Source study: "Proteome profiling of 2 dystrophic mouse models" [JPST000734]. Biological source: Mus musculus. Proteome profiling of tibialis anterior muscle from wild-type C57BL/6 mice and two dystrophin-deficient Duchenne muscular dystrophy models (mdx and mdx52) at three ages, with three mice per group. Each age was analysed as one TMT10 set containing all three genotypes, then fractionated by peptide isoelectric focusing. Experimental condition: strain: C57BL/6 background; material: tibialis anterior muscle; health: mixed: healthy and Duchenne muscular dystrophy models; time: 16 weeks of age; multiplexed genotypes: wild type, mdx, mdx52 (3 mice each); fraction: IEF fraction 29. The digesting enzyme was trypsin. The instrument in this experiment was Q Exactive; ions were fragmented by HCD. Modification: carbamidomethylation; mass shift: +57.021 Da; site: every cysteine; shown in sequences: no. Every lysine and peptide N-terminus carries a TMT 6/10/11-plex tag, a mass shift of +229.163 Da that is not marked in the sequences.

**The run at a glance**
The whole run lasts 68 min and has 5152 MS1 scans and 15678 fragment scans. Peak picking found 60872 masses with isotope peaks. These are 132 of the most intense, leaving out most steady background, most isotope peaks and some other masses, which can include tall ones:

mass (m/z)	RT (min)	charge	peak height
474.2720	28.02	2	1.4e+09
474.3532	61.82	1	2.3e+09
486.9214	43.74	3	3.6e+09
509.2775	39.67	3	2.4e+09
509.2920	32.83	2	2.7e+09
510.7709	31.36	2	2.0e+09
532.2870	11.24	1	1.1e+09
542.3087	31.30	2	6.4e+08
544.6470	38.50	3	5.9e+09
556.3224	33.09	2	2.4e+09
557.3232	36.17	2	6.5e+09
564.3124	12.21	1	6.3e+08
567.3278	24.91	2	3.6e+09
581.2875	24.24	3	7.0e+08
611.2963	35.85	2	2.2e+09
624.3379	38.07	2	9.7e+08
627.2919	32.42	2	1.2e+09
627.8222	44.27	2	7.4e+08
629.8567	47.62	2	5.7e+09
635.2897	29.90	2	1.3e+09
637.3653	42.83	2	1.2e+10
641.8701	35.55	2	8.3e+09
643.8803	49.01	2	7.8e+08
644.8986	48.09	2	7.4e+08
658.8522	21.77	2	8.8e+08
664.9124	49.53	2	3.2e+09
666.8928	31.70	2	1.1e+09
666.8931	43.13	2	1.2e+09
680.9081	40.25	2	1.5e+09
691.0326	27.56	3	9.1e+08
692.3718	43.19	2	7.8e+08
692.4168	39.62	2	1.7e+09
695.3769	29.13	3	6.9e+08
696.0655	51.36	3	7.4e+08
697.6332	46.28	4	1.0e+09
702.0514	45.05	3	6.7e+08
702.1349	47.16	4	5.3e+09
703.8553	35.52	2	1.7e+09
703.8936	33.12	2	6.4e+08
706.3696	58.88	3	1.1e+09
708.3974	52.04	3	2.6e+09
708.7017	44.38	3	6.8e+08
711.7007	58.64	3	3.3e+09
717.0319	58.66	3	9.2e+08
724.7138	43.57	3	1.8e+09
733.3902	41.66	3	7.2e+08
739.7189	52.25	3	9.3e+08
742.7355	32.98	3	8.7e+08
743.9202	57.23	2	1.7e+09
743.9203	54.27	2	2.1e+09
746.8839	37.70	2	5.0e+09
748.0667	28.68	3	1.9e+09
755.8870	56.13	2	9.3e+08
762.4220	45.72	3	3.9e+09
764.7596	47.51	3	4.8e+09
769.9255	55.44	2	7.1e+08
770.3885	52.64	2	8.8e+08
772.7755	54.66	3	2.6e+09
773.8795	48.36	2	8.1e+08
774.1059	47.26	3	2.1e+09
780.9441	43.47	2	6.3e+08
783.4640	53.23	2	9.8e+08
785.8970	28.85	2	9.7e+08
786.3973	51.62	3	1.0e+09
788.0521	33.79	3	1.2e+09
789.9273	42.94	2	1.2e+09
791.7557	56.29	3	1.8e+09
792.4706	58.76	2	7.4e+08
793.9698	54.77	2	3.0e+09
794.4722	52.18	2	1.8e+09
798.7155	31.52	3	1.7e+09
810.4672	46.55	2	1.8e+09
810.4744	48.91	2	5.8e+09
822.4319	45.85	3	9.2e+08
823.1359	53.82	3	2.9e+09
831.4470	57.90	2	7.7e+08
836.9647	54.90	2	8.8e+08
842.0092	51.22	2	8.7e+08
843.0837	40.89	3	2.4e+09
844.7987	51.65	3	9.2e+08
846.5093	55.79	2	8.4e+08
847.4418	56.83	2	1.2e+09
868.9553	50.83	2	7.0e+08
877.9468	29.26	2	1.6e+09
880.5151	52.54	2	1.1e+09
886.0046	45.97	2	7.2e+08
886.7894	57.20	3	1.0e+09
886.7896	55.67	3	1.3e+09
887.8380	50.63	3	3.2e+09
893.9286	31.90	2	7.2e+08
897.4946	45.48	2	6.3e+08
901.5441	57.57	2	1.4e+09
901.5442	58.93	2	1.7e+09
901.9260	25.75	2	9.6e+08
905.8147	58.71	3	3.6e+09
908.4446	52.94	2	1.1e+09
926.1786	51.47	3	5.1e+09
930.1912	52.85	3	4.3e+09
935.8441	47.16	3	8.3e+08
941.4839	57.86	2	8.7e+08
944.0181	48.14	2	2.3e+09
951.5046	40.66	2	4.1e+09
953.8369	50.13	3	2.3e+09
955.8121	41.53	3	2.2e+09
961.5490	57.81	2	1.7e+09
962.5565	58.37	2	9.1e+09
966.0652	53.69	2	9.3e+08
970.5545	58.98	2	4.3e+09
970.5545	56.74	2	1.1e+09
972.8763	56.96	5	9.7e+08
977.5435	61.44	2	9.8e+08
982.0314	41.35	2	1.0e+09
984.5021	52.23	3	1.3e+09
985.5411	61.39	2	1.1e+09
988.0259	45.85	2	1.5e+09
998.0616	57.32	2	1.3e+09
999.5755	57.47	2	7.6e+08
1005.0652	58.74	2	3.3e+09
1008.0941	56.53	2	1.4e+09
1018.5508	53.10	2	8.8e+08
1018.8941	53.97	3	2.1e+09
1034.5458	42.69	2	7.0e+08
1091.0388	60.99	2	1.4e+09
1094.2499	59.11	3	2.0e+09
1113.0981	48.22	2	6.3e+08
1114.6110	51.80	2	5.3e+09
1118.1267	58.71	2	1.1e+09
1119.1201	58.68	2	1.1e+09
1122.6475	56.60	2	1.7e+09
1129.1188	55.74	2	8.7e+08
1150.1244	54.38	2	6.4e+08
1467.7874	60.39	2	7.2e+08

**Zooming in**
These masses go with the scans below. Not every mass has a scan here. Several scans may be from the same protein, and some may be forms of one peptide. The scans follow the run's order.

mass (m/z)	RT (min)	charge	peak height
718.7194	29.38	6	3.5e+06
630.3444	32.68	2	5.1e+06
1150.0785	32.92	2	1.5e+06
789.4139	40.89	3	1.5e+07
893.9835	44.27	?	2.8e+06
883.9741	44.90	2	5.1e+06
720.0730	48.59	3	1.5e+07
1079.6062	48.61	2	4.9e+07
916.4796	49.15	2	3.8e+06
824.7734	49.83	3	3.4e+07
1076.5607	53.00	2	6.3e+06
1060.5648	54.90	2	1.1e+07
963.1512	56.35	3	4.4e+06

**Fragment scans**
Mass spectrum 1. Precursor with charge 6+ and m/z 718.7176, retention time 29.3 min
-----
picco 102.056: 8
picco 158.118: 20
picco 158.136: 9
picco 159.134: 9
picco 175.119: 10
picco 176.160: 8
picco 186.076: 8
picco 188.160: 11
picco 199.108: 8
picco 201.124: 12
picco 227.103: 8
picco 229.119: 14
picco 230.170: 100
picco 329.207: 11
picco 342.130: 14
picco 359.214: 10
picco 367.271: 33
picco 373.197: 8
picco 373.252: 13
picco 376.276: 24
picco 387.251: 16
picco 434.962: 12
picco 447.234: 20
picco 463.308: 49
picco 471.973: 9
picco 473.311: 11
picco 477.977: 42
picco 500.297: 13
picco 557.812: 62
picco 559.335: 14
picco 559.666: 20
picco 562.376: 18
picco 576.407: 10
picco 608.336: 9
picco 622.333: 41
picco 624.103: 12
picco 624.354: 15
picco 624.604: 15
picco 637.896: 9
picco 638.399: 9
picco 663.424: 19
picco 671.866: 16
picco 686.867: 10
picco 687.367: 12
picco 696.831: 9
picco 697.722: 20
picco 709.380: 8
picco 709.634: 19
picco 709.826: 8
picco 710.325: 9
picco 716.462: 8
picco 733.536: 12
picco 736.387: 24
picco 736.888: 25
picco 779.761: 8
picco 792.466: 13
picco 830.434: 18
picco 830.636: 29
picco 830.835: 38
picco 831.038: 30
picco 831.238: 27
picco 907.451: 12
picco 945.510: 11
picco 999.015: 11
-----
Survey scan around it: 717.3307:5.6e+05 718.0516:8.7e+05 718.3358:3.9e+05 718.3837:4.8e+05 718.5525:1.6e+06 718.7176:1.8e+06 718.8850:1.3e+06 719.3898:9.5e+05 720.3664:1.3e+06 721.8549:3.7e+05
Identified fragments:
376.276 y1 +K
733.536 y2 +K
367.271 y2²⁺
473.311 y4²⁺ +PD
434.962 y5³⁺ +K
716.462 y6²⁺ +E
477.977 y6³⁺
559.335 y8³⁺ +ED
945.510 y16³⁺
359.214 b1 +E
387.251 b3²⁺ +GK
500.297 b5²⁺ +PE
557.812 b6²⁺ +D
622.333 b7²⁺ +E
671.866 b8²⁺ +V
736.387 b9²⁺ +E
342.130 internal-PED
102.056 imm E
230.170 cleaved tag
559.666 y8³⁺+i
736.888 b9²⁺+i
Rank 1: EGKPEDEVEPEDEEKSDEDEKPDKK at M+2 [very high]

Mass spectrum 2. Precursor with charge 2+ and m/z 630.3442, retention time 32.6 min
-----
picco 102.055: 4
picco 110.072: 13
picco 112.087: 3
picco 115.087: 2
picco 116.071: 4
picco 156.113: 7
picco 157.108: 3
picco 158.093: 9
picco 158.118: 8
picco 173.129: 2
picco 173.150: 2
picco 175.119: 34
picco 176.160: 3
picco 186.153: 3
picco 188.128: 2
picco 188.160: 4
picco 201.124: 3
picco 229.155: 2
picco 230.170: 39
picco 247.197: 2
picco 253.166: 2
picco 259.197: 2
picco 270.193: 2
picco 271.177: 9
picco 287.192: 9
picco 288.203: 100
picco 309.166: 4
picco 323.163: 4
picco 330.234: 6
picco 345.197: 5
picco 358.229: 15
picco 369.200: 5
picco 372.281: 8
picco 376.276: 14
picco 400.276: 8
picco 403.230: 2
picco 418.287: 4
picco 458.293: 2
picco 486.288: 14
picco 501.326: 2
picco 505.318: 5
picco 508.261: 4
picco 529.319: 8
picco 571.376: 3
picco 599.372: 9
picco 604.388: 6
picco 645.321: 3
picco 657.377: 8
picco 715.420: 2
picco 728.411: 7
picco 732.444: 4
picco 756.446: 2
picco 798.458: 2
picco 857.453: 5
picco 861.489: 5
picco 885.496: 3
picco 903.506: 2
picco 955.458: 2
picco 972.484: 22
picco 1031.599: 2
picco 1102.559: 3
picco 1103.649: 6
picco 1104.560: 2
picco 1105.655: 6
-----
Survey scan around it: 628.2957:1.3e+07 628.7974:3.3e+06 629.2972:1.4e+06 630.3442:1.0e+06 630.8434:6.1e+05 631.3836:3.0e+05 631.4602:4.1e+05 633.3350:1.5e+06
Identified fragments:
175.119 y1 +R
288.203 y2 +L
403.230 y3 +D
358.229 b1 +Q
486.288 b2 +Q
599.372 b3 +L
728.411 b4 +E
857.453 b5 +E
972.484 b6 +D
157.108 y1-H2O
158.093 y1-NH3
270.193 y2-H2O
271.177 y2-NH3
955.458 b6-NH3
330.234 a1
458.293 a2
571.376 a3
102.055 imm E
112.087 imm R-NH3
230.170 cleaved tag
Rank 1: QQLEEDLR [very high]
Likely interfering peptide: GLEQVEK/2 at m/z 630.88, with y1 376.276, b2 400.276, y2 505.318, b3 529.319, y3 604.388, b4 657.377, y4 732.444, b5 756.446, y5 861.489

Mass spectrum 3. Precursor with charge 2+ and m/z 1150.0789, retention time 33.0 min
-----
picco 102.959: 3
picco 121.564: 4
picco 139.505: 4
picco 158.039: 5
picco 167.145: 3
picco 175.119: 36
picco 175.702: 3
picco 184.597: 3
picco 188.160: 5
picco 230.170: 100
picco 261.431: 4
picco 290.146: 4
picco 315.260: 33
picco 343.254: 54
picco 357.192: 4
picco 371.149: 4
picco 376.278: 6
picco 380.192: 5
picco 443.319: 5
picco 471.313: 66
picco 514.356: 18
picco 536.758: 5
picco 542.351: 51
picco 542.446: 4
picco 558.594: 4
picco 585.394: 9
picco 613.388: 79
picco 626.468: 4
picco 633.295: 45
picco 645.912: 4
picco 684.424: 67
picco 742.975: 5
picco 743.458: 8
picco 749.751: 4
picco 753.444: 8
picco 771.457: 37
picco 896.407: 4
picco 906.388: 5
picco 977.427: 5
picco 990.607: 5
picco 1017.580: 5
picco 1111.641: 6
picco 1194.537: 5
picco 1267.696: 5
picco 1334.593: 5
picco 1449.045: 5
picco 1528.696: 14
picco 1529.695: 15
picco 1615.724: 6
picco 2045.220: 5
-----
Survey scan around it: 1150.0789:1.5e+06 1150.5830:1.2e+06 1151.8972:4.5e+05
Identified fragments:
175.119 y1 +R
290.146 y2 +D
633.295 y6
906.388 y9 +ASD
977.427 y10 +A
1334.593 y14
1528.696 y16 +PP
1615.724 y17 +S
343.254 b1 +I
471.313 b2 +Q
542.351 b3 +A
613.388 b4 +A
684.424 b5 +A
771.457 b6 +S
753.444 b6-H2O
315.260 a1
443.319 a2
514.356 a3
585.394 a4
743.458 a6
380.192 internal-PPAN
230.170 cleaved tag
1529.695 y16+i
Rank 1: IQAAASPPANATAASDTNAGDR [very high]

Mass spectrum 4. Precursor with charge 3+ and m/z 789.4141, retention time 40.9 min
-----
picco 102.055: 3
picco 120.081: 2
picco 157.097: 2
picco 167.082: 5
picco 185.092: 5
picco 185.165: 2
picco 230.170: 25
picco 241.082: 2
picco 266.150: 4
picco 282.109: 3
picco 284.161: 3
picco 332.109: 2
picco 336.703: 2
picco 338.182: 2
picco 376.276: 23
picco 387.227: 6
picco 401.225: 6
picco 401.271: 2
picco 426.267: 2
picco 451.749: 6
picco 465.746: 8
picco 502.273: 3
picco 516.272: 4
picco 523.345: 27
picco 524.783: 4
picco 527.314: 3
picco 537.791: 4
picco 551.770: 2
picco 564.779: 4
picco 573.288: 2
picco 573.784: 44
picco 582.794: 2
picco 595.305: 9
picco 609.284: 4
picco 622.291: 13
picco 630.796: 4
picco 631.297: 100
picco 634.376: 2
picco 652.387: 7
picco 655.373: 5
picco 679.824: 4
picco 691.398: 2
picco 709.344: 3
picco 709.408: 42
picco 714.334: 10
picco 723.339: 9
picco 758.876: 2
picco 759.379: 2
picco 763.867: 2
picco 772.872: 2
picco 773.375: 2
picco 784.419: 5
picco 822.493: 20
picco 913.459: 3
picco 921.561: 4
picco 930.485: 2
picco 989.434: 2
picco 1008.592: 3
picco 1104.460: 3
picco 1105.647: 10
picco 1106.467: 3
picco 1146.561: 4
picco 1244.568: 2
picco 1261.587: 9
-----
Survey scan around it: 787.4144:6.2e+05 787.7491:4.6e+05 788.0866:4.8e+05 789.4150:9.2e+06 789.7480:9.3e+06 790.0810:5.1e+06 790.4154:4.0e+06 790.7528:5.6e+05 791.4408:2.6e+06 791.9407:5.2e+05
Identified fragments:
376.276 y1 +K
523.345 y2 +F
652.387 y3 +E
709.408 y4 +G
822.493 y5 +I
921.561 y6 +V
1008.592 y7 +S
1105.647 y8 +P
336.703 b4²⁺
401.225 b5²⁺ +E
930.485 b6 +E
465.746 b6²⁺
516.272 b7²⁺ +T
1146.561 b8 +D
573.784 b8²⁺
1261.587 b9 +D
631.297 b9²⁺
679.824 b10²⁺ +P
723.339 b11²⁺ +S
772.872 b12²⁺ +V
634.376 y3-H2O
691.398 y4-H2O
426.267 b2-NH3
527.314 b3-NH3
655.373 b4-NH3
784.419 b5-NH3
913.459 b6-NH3
564.779 b8-H2O²⁺
1244.568 b9-NH3
622.291 b9-H2O²⁺
714.334 b11-H2O²⁺
763.867 b12-H2O²⁺
157.097 internal-PS-CO
167.082 internal-PS-H2O
185.092 internal-PS
266.150 internal-PSV-H2O
284.161 internal-PSV
332.109 internal-TDD
102.055 imm E
120.081 imm F
230.170 cleaved tag
773.375 b12²⁺+i
Rank 1: GRTQEETDDPSVIGEFK [very high]

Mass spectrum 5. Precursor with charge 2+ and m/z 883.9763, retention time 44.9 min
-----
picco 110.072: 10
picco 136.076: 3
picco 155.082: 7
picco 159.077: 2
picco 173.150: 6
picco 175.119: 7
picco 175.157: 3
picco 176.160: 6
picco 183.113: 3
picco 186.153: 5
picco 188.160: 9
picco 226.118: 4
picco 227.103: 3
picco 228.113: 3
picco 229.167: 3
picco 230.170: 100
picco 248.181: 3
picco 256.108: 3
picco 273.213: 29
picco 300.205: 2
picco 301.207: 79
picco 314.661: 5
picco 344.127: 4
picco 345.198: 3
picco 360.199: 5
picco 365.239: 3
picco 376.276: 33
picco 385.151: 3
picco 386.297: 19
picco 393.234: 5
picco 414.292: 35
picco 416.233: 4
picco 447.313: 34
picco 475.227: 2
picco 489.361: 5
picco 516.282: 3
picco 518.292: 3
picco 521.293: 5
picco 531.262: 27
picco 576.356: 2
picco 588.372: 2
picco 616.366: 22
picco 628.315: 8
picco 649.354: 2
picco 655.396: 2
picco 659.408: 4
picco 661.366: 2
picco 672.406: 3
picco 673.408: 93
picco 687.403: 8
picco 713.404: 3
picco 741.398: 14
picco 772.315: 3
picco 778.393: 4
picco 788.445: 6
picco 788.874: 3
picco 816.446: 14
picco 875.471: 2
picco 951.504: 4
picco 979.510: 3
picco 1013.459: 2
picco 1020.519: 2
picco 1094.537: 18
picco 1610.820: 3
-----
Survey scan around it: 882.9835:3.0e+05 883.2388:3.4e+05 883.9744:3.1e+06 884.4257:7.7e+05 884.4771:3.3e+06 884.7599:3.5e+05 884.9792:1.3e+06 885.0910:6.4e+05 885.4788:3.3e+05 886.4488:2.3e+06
Identified fragments:
376.276 y1 +K
447.313 y2 +A
576.356 y3 +E
673.408 y4 +P
951.504 y6 +YD
301.207 b1 +A
414.292 b2 +I
616.366 b3 +W(+15.99)
687.403 b4 +A
816.446 b5 +E
979.510 b6 +Y
1094.537 b7 +D
655.396 y4-H2O
273.213 a1
386.297 a2
588.372 a3
659.408 a4
227.103 internal-PE
136.076 imm Y
230.170 cleaved tag
Rank 1: AIW(+15.99)AEYDPEAK [high]

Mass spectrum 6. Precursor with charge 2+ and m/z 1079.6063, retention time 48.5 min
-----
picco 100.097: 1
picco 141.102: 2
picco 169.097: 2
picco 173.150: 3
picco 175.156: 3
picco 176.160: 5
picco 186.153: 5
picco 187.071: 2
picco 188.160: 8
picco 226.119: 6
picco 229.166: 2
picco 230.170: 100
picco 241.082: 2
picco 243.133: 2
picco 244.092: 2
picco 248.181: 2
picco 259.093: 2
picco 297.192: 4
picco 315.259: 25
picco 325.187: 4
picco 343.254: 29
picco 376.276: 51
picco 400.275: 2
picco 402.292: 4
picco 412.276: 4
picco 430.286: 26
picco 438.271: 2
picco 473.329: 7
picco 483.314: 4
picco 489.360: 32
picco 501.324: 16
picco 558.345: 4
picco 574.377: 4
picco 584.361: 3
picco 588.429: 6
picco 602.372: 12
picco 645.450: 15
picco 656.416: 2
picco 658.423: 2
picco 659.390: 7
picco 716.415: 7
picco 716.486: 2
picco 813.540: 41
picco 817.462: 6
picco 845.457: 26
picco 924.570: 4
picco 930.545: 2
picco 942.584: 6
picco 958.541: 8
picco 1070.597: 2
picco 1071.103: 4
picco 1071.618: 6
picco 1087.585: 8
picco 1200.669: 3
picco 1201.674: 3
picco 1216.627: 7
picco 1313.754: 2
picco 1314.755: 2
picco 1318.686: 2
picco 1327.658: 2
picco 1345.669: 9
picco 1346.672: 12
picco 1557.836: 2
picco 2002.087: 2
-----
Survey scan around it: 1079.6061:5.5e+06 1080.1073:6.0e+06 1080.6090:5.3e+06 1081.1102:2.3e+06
Identified fragments:
376.276 y1 +K
489.360 y2 +L
588.429 y3 +V
645.450 y4 +G
716.486 y5 +A
813.540 y6 +P
942.584 y7 +E
1071.618 y8 +E
1200.669 y9 +E
1313.754 y10 +I
343.254 b1 +I
430.286 b2 +S
501.324 b3 +A
602.372 b4 +T
659.390 b5 +G
716.415 b6 +G
845.457 b7 +E
958.541 b8 +I
1087.585 b9 +E
1216.627 b10 +E
1345.669 b11 +E
924.570 y7-H2O
412.276 b2-H2O
483.314 b3-H2O
584.361 b4-H2O
1327.658 b11-H2O
315.259 a1
402.292 a2
473.329 a3
574.377 a4
817.462 a7
930.545 a8
1070.597 parent-H2O²⁺
141.102 internal-PA-CO
169.097 internal-PA
187.071 internal-GE
226.119 internal-PAG
241.082 internal-EE-H2O
243.133 internal-EI
244.092 internal-GGE
259.093 internal-EE
325.187 internal-PAGV
438.271 internal-PAGVL
230.170 cleaved tag
1071.103 parent-H2O²⁺+i
1201.674 y9+i
1314.755 y10+i
1346.672 b11+i
Rank 1: ISATGGEIEEEPAGVLK [very high]

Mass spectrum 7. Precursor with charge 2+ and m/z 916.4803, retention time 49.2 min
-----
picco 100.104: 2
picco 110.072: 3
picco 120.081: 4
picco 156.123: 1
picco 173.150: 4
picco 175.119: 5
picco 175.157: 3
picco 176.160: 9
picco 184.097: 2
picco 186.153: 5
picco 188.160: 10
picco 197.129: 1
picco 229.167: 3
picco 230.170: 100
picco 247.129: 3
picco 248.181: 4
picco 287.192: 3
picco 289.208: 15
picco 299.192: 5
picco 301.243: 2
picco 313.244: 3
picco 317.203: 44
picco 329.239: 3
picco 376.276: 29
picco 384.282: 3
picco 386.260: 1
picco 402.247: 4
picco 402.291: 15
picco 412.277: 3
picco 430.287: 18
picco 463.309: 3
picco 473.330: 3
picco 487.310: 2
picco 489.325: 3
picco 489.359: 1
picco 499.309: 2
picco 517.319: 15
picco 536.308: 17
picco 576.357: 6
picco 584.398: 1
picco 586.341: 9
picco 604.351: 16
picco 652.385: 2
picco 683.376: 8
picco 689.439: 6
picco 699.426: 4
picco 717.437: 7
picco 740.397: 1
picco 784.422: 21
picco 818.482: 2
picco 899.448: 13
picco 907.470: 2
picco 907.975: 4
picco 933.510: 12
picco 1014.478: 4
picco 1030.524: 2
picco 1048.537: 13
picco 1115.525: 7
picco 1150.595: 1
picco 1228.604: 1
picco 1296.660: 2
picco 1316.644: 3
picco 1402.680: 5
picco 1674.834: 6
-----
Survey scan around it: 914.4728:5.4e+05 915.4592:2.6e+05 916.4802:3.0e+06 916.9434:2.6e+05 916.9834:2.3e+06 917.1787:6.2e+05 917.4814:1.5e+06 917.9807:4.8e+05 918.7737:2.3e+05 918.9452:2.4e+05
Identified fragments:
376.276 y1 +K
536.308 y2 +C
683.376 y3 +F
784.422 y4 +T
899.448 y5 +D
1014.478 y6 +D
1115.525 y7 +T
1228.604 y8 +L
1402.680 y10 +SS
317.203 b1 +S
430.287 b2 +I
517.319 b3 +S
604.351 b4 +S
717.437 b5 +L
818.482 b6 +T
933.510 b7 +D
1048.537 b8 +D
1296.660 b10 +TF
412.277 b2-H2O
499.309 b3-H2O
586.341 b4-H2O
699.426 b5-H2O
1030.524 b8-H2O
289.208 a1
402.291 a2
489.325 a3
576.357 a4
689.439 a5
907.470 parent-H2O²⁺
907.975 parent-NH3²⁺
120.081 imm F
230.170 cleaved tag
Rank 1: SISSLTDDTFCK [very high]

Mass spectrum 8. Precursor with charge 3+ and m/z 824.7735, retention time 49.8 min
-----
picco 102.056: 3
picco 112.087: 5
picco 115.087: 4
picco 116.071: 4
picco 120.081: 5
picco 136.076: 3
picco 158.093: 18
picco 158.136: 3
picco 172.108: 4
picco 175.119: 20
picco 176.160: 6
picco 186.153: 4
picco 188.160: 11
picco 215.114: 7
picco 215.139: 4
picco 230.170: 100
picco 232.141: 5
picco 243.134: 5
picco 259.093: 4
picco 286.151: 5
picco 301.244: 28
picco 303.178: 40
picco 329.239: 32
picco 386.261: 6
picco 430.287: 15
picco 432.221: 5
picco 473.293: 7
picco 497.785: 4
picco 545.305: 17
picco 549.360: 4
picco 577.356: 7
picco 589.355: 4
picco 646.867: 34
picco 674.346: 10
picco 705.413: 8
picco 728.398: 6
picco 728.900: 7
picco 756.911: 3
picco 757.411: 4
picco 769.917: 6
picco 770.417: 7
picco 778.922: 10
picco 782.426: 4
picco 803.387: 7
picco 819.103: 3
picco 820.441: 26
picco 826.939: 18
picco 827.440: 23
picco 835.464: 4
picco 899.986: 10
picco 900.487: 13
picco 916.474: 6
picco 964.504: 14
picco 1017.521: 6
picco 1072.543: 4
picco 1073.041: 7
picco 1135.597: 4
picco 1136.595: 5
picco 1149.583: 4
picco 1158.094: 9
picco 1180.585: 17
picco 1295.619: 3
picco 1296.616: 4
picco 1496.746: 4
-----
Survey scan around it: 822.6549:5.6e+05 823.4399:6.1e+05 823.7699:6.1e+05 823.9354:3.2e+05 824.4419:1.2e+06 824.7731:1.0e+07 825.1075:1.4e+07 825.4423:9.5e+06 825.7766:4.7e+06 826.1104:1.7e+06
Identified fragments:
175.119 y1 +R
232.141 y2 +G
303.178 y3 +A
432.221 y4 +E
545.305 y5 +I
674.346 y6 +E
803.387 y7 +E
916.474 y8 +I
1017.521 y9 +T
1180.585 y10 +Y
1295.619 y11 +D
826.939 y12²⁺ +K
1072.543 y16²⁺
329.239 b1 +V
430.287 b2 +T
577.356 b3 +F
705.413 b4 +Q
820.441 b5 +D
589.355 b6²⁺ +K
646.867 b7²⁺ +D
728.398 b8²⁺ +Y
778.922 b9²⁺ +T
835.464 b10²⁺ +I
899.986 b11²⁺ +E
964.504 b12²⁺ +E
158.093 y1-NH3
215.114 y2-NH3
286.151 y3-NH3
769.917 b9-H2O²⁺
770.417 b9-NH3²⁺
301.244 a1
549.360 a3
819.103 parent-NH3³⁺
215.139 internal-TI
243.134 internal-IE
259.093 internal-EE
473.293 internal-DK
102.056 imm E
112.087 imm R-NH3
120.081 imm F
136.076 imm Y
230.170 cleaved tag
728.900 b8²⁺+i
827.440 y12²⁺+i
900.487 b11²⁺+i
1073.041 y16²⁺+i
1296.616 y11+i
Rank 1: VTFQDKDYTIEEIEAGR [very high]

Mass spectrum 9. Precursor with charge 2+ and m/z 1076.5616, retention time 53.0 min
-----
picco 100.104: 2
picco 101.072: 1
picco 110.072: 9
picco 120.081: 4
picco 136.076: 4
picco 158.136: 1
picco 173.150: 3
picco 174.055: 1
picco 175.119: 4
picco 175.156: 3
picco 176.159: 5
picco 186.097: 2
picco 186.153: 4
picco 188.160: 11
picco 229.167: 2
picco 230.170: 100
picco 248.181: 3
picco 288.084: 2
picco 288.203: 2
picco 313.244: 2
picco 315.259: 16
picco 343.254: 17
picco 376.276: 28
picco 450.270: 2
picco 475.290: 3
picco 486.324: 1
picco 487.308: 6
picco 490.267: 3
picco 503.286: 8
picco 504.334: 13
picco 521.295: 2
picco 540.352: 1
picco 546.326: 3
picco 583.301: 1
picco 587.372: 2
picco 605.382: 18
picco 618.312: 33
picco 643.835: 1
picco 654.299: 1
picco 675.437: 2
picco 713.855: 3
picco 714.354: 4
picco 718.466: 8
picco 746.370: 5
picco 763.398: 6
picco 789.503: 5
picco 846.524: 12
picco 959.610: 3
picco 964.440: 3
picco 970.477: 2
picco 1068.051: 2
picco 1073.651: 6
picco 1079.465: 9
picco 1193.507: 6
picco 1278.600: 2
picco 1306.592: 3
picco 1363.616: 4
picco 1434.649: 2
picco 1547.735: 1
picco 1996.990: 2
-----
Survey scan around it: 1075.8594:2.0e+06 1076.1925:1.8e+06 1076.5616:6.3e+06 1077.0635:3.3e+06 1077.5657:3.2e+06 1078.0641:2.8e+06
Identified fragments:
376.276 y1 +K
504.334 y2 +Q
605.382 y3 +T
718.466 y4 +L
789.503 y5 +A
846.524 y6 +G
959.610 y7 +L
1073.651 y8 +N
343.254 b1 +I
503.286 b2 +C
618.312 b3 +D
746.370 b4 +Q
964.440 b5 +W(+31.99)
1079.465 b6 +D
1193.507 b7 +N
1306.592 b8 +L
1363.616 b9 +G
1434.649 b10 +A
1547.735 b11 +L
486.324 y2-H2O
487.308 y2-NH3
587.372 y3-H2O
315.259 a1
475.290 a2
1278.600 a8
1068.051 parent-NH3²⁺
101.072 imm Q
230.170 cleaved tag
Rank 1: ICDQW(+31.99)DNLGALTQK [high]

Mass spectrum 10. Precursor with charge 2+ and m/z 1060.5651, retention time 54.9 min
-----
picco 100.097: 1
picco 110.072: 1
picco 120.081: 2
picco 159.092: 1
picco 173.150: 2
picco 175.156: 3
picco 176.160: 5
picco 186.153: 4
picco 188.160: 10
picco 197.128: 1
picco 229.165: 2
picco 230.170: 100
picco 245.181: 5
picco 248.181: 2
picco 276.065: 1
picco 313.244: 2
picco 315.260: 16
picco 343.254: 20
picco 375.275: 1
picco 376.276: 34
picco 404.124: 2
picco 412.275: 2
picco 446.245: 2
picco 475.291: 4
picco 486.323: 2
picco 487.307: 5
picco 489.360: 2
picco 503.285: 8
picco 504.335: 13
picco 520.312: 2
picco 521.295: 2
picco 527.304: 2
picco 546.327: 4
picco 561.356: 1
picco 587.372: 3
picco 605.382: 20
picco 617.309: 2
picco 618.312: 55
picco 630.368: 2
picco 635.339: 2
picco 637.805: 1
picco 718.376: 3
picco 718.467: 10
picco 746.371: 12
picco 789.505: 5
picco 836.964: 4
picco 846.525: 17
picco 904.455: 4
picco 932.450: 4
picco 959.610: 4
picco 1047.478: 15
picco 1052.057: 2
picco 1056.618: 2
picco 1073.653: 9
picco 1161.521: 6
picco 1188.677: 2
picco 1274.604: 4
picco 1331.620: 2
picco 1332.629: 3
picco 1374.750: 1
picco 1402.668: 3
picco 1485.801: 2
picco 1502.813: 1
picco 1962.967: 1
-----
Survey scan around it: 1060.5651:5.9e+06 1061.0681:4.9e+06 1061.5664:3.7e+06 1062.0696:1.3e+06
Compared with scan 9, this peptide measures about 31.99 Da lighter. Recurring here: that scan's y1, y2, y3, y4, y5, y6, y7 and y8. Moved by the same mass: scan 9's b5 to 932.450, b6 to 1047.478, b7 to 1161.521, b8 to 1274.604, b9 to 1331.620.
Identified fragments:
376.276 y1 +K
504.335 y2 +Q
605.382 y3 +T
718.467 y4 +L
789.505 y5 +A
846.525 y6 +G
959.610 y7 +L
1073.653 y8 +N
1188.677 y9 +D
1374.750 y10 +W
1502.813 y11 +Q
343.254 b1 +I
503.285 b2 +C
618.312 b3 +D
746.371 b4 +Q
932.450 b5 +W
1047.478 b6 +D
1161.521 b7 +N
1274.604 b8 +L
1331.620 b9 +G
1402.668 b10 +A
486.323 y2-H2O
487.307 y2-NH3
587.372 y3-H2O
1056.618 y8-NH3
1485.801 y11-NH3
315.260 a1
475.291 a2
718.376 a4
904.455 a5
1052.057 parent-NH3²⁺
276.065 internal-CD
404.124 internal-CDQ
159.092 imm W
230.170 cleaved tag
1332.629 b9+i
Rank 1: ICDQWDNLGALTQK [very high]

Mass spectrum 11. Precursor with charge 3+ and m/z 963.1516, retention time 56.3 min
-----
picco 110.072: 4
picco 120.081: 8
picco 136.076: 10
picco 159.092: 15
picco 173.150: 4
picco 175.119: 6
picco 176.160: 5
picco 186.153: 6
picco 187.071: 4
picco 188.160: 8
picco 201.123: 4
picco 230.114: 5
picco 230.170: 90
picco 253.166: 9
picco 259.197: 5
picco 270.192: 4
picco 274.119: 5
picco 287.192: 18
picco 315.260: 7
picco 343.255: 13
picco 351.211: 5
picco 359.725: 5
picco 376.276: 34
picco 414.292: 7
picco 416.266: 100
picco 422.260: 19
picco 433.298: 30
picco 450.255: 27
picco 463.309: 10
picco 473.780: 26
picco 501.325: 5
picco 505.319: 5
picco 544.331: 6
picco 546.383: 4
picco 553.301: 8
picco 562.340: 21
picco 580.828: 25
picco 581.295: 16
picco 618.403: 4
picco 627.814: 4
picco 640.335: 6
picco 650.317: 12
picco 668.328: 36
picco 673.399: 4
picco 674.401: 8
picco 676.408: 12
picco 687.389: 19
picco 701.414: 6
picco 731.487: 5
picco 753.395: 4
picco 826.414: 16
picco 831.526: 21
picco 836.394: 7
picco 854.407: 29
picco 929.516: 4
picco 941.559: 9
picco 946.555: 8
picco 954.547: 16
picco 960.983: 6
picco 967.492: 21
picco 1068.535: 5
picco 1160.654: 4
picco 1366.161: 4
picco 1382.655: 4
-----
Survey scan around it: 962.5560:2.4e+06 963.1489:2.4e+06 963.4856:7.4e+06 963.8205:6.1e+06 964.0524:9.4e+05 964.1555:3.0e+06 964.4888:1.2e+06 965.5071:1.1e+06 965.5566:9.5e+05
Identified fragments:
376.276 y1 +K
433.298 y2 +G
562.340 y3 +E
359.725 y4²⁺ +R
831.526 y5 +L
416.266 y5²⁺
946.555 y6 +D
473.780 y6²⁺
1160.654 y8 +VD
580.828 y8²⁺
753.395 y11²⁺ +VMD
960.983 y15²⁺
287.192 b1 +G
450.255 b2 +Y
581.295 b3 +M
668.328 b4 +S
854.407 b5 +W
967.492 b6 +I
1068.535 b7 +T
1382.655 b10 +QGE
544.331 y3-H2O
701.414 y4-NH3
351.211 y4-NH3²⁺
650.317 b4-H2O
836.394 b5-H2O
259.197 a1
422.260 a2
553.301 a3
640.335 a4
826.414 a5
187.071 internal-GE
230.114 internal-TQ
270.192 internal-LR
274.119 internal-SW
136.076 imm Y
159.092 imm W
230.170 cleaved tag
Rank 1: GYMSWITQGEVMDVDDLREGK [very high]
Likely interfering peptide: LASADIETYLLEK/2 at m/z 962.56, with b2 414.292, b3 501.325, y2 505.319, y3 618.403, b5 687.389, y4 731.487, b7 929.516

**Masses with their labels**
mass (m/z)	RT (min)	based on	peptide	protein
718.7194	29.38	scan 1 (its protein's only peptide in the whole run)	EGKPEDEVEPEDEEKSDEDEKPDKK at M+2	Tceal3 (rests on one peptide)
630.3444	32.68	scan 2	QQLEEDLR	Cacna1s
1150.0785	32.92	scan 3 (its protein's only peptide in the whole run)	IQAAASPPANATAASDTNAGDR	Gsk3b (rests on one peptide)
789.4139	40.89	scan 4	GRTQEETDDPSVIGEFK	Dysf
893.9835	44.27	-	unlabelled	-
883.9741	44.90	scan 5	AIW(+15.99)AEYDPEAK	Cacna1s
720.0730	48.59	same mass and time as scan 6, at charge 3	ISATGGEIEEEPAGVLK	Dysf
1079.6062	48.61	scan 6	ISATGGEIEEEPAGVLK	Dysf
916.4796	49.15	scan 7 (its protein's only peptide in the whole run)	SISSLTDDTFCK	Ogn (rests on one peptide)
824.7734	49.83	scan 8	VTFQDKDYTIEEIEAGR	Dysf
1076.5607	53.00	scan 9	ICDQW(+31.99)DNLGALTQK	Actn1
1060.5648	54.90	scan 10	ICDQWDNLGALTQK	Actn1
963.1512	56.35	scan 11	GYMSWITQGEVMDVDDLREGK	Cacna1s

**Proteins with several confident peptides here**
- Scans 2, 5 and 11: 3 peptides of Voltage-dependent L-type calcium channel subunit alpha-1S (Cacna1s, Q02789). These scans cover residues 357-385 and 1404-1414 of its 1852 residues.
- Scans 4, 6 and 8: 3 peptides of Dysferlin (Dysf, Q9ESD7). These scans cover residues 487-503, 1540-1556 and 1731-1747 of its 2090 residues.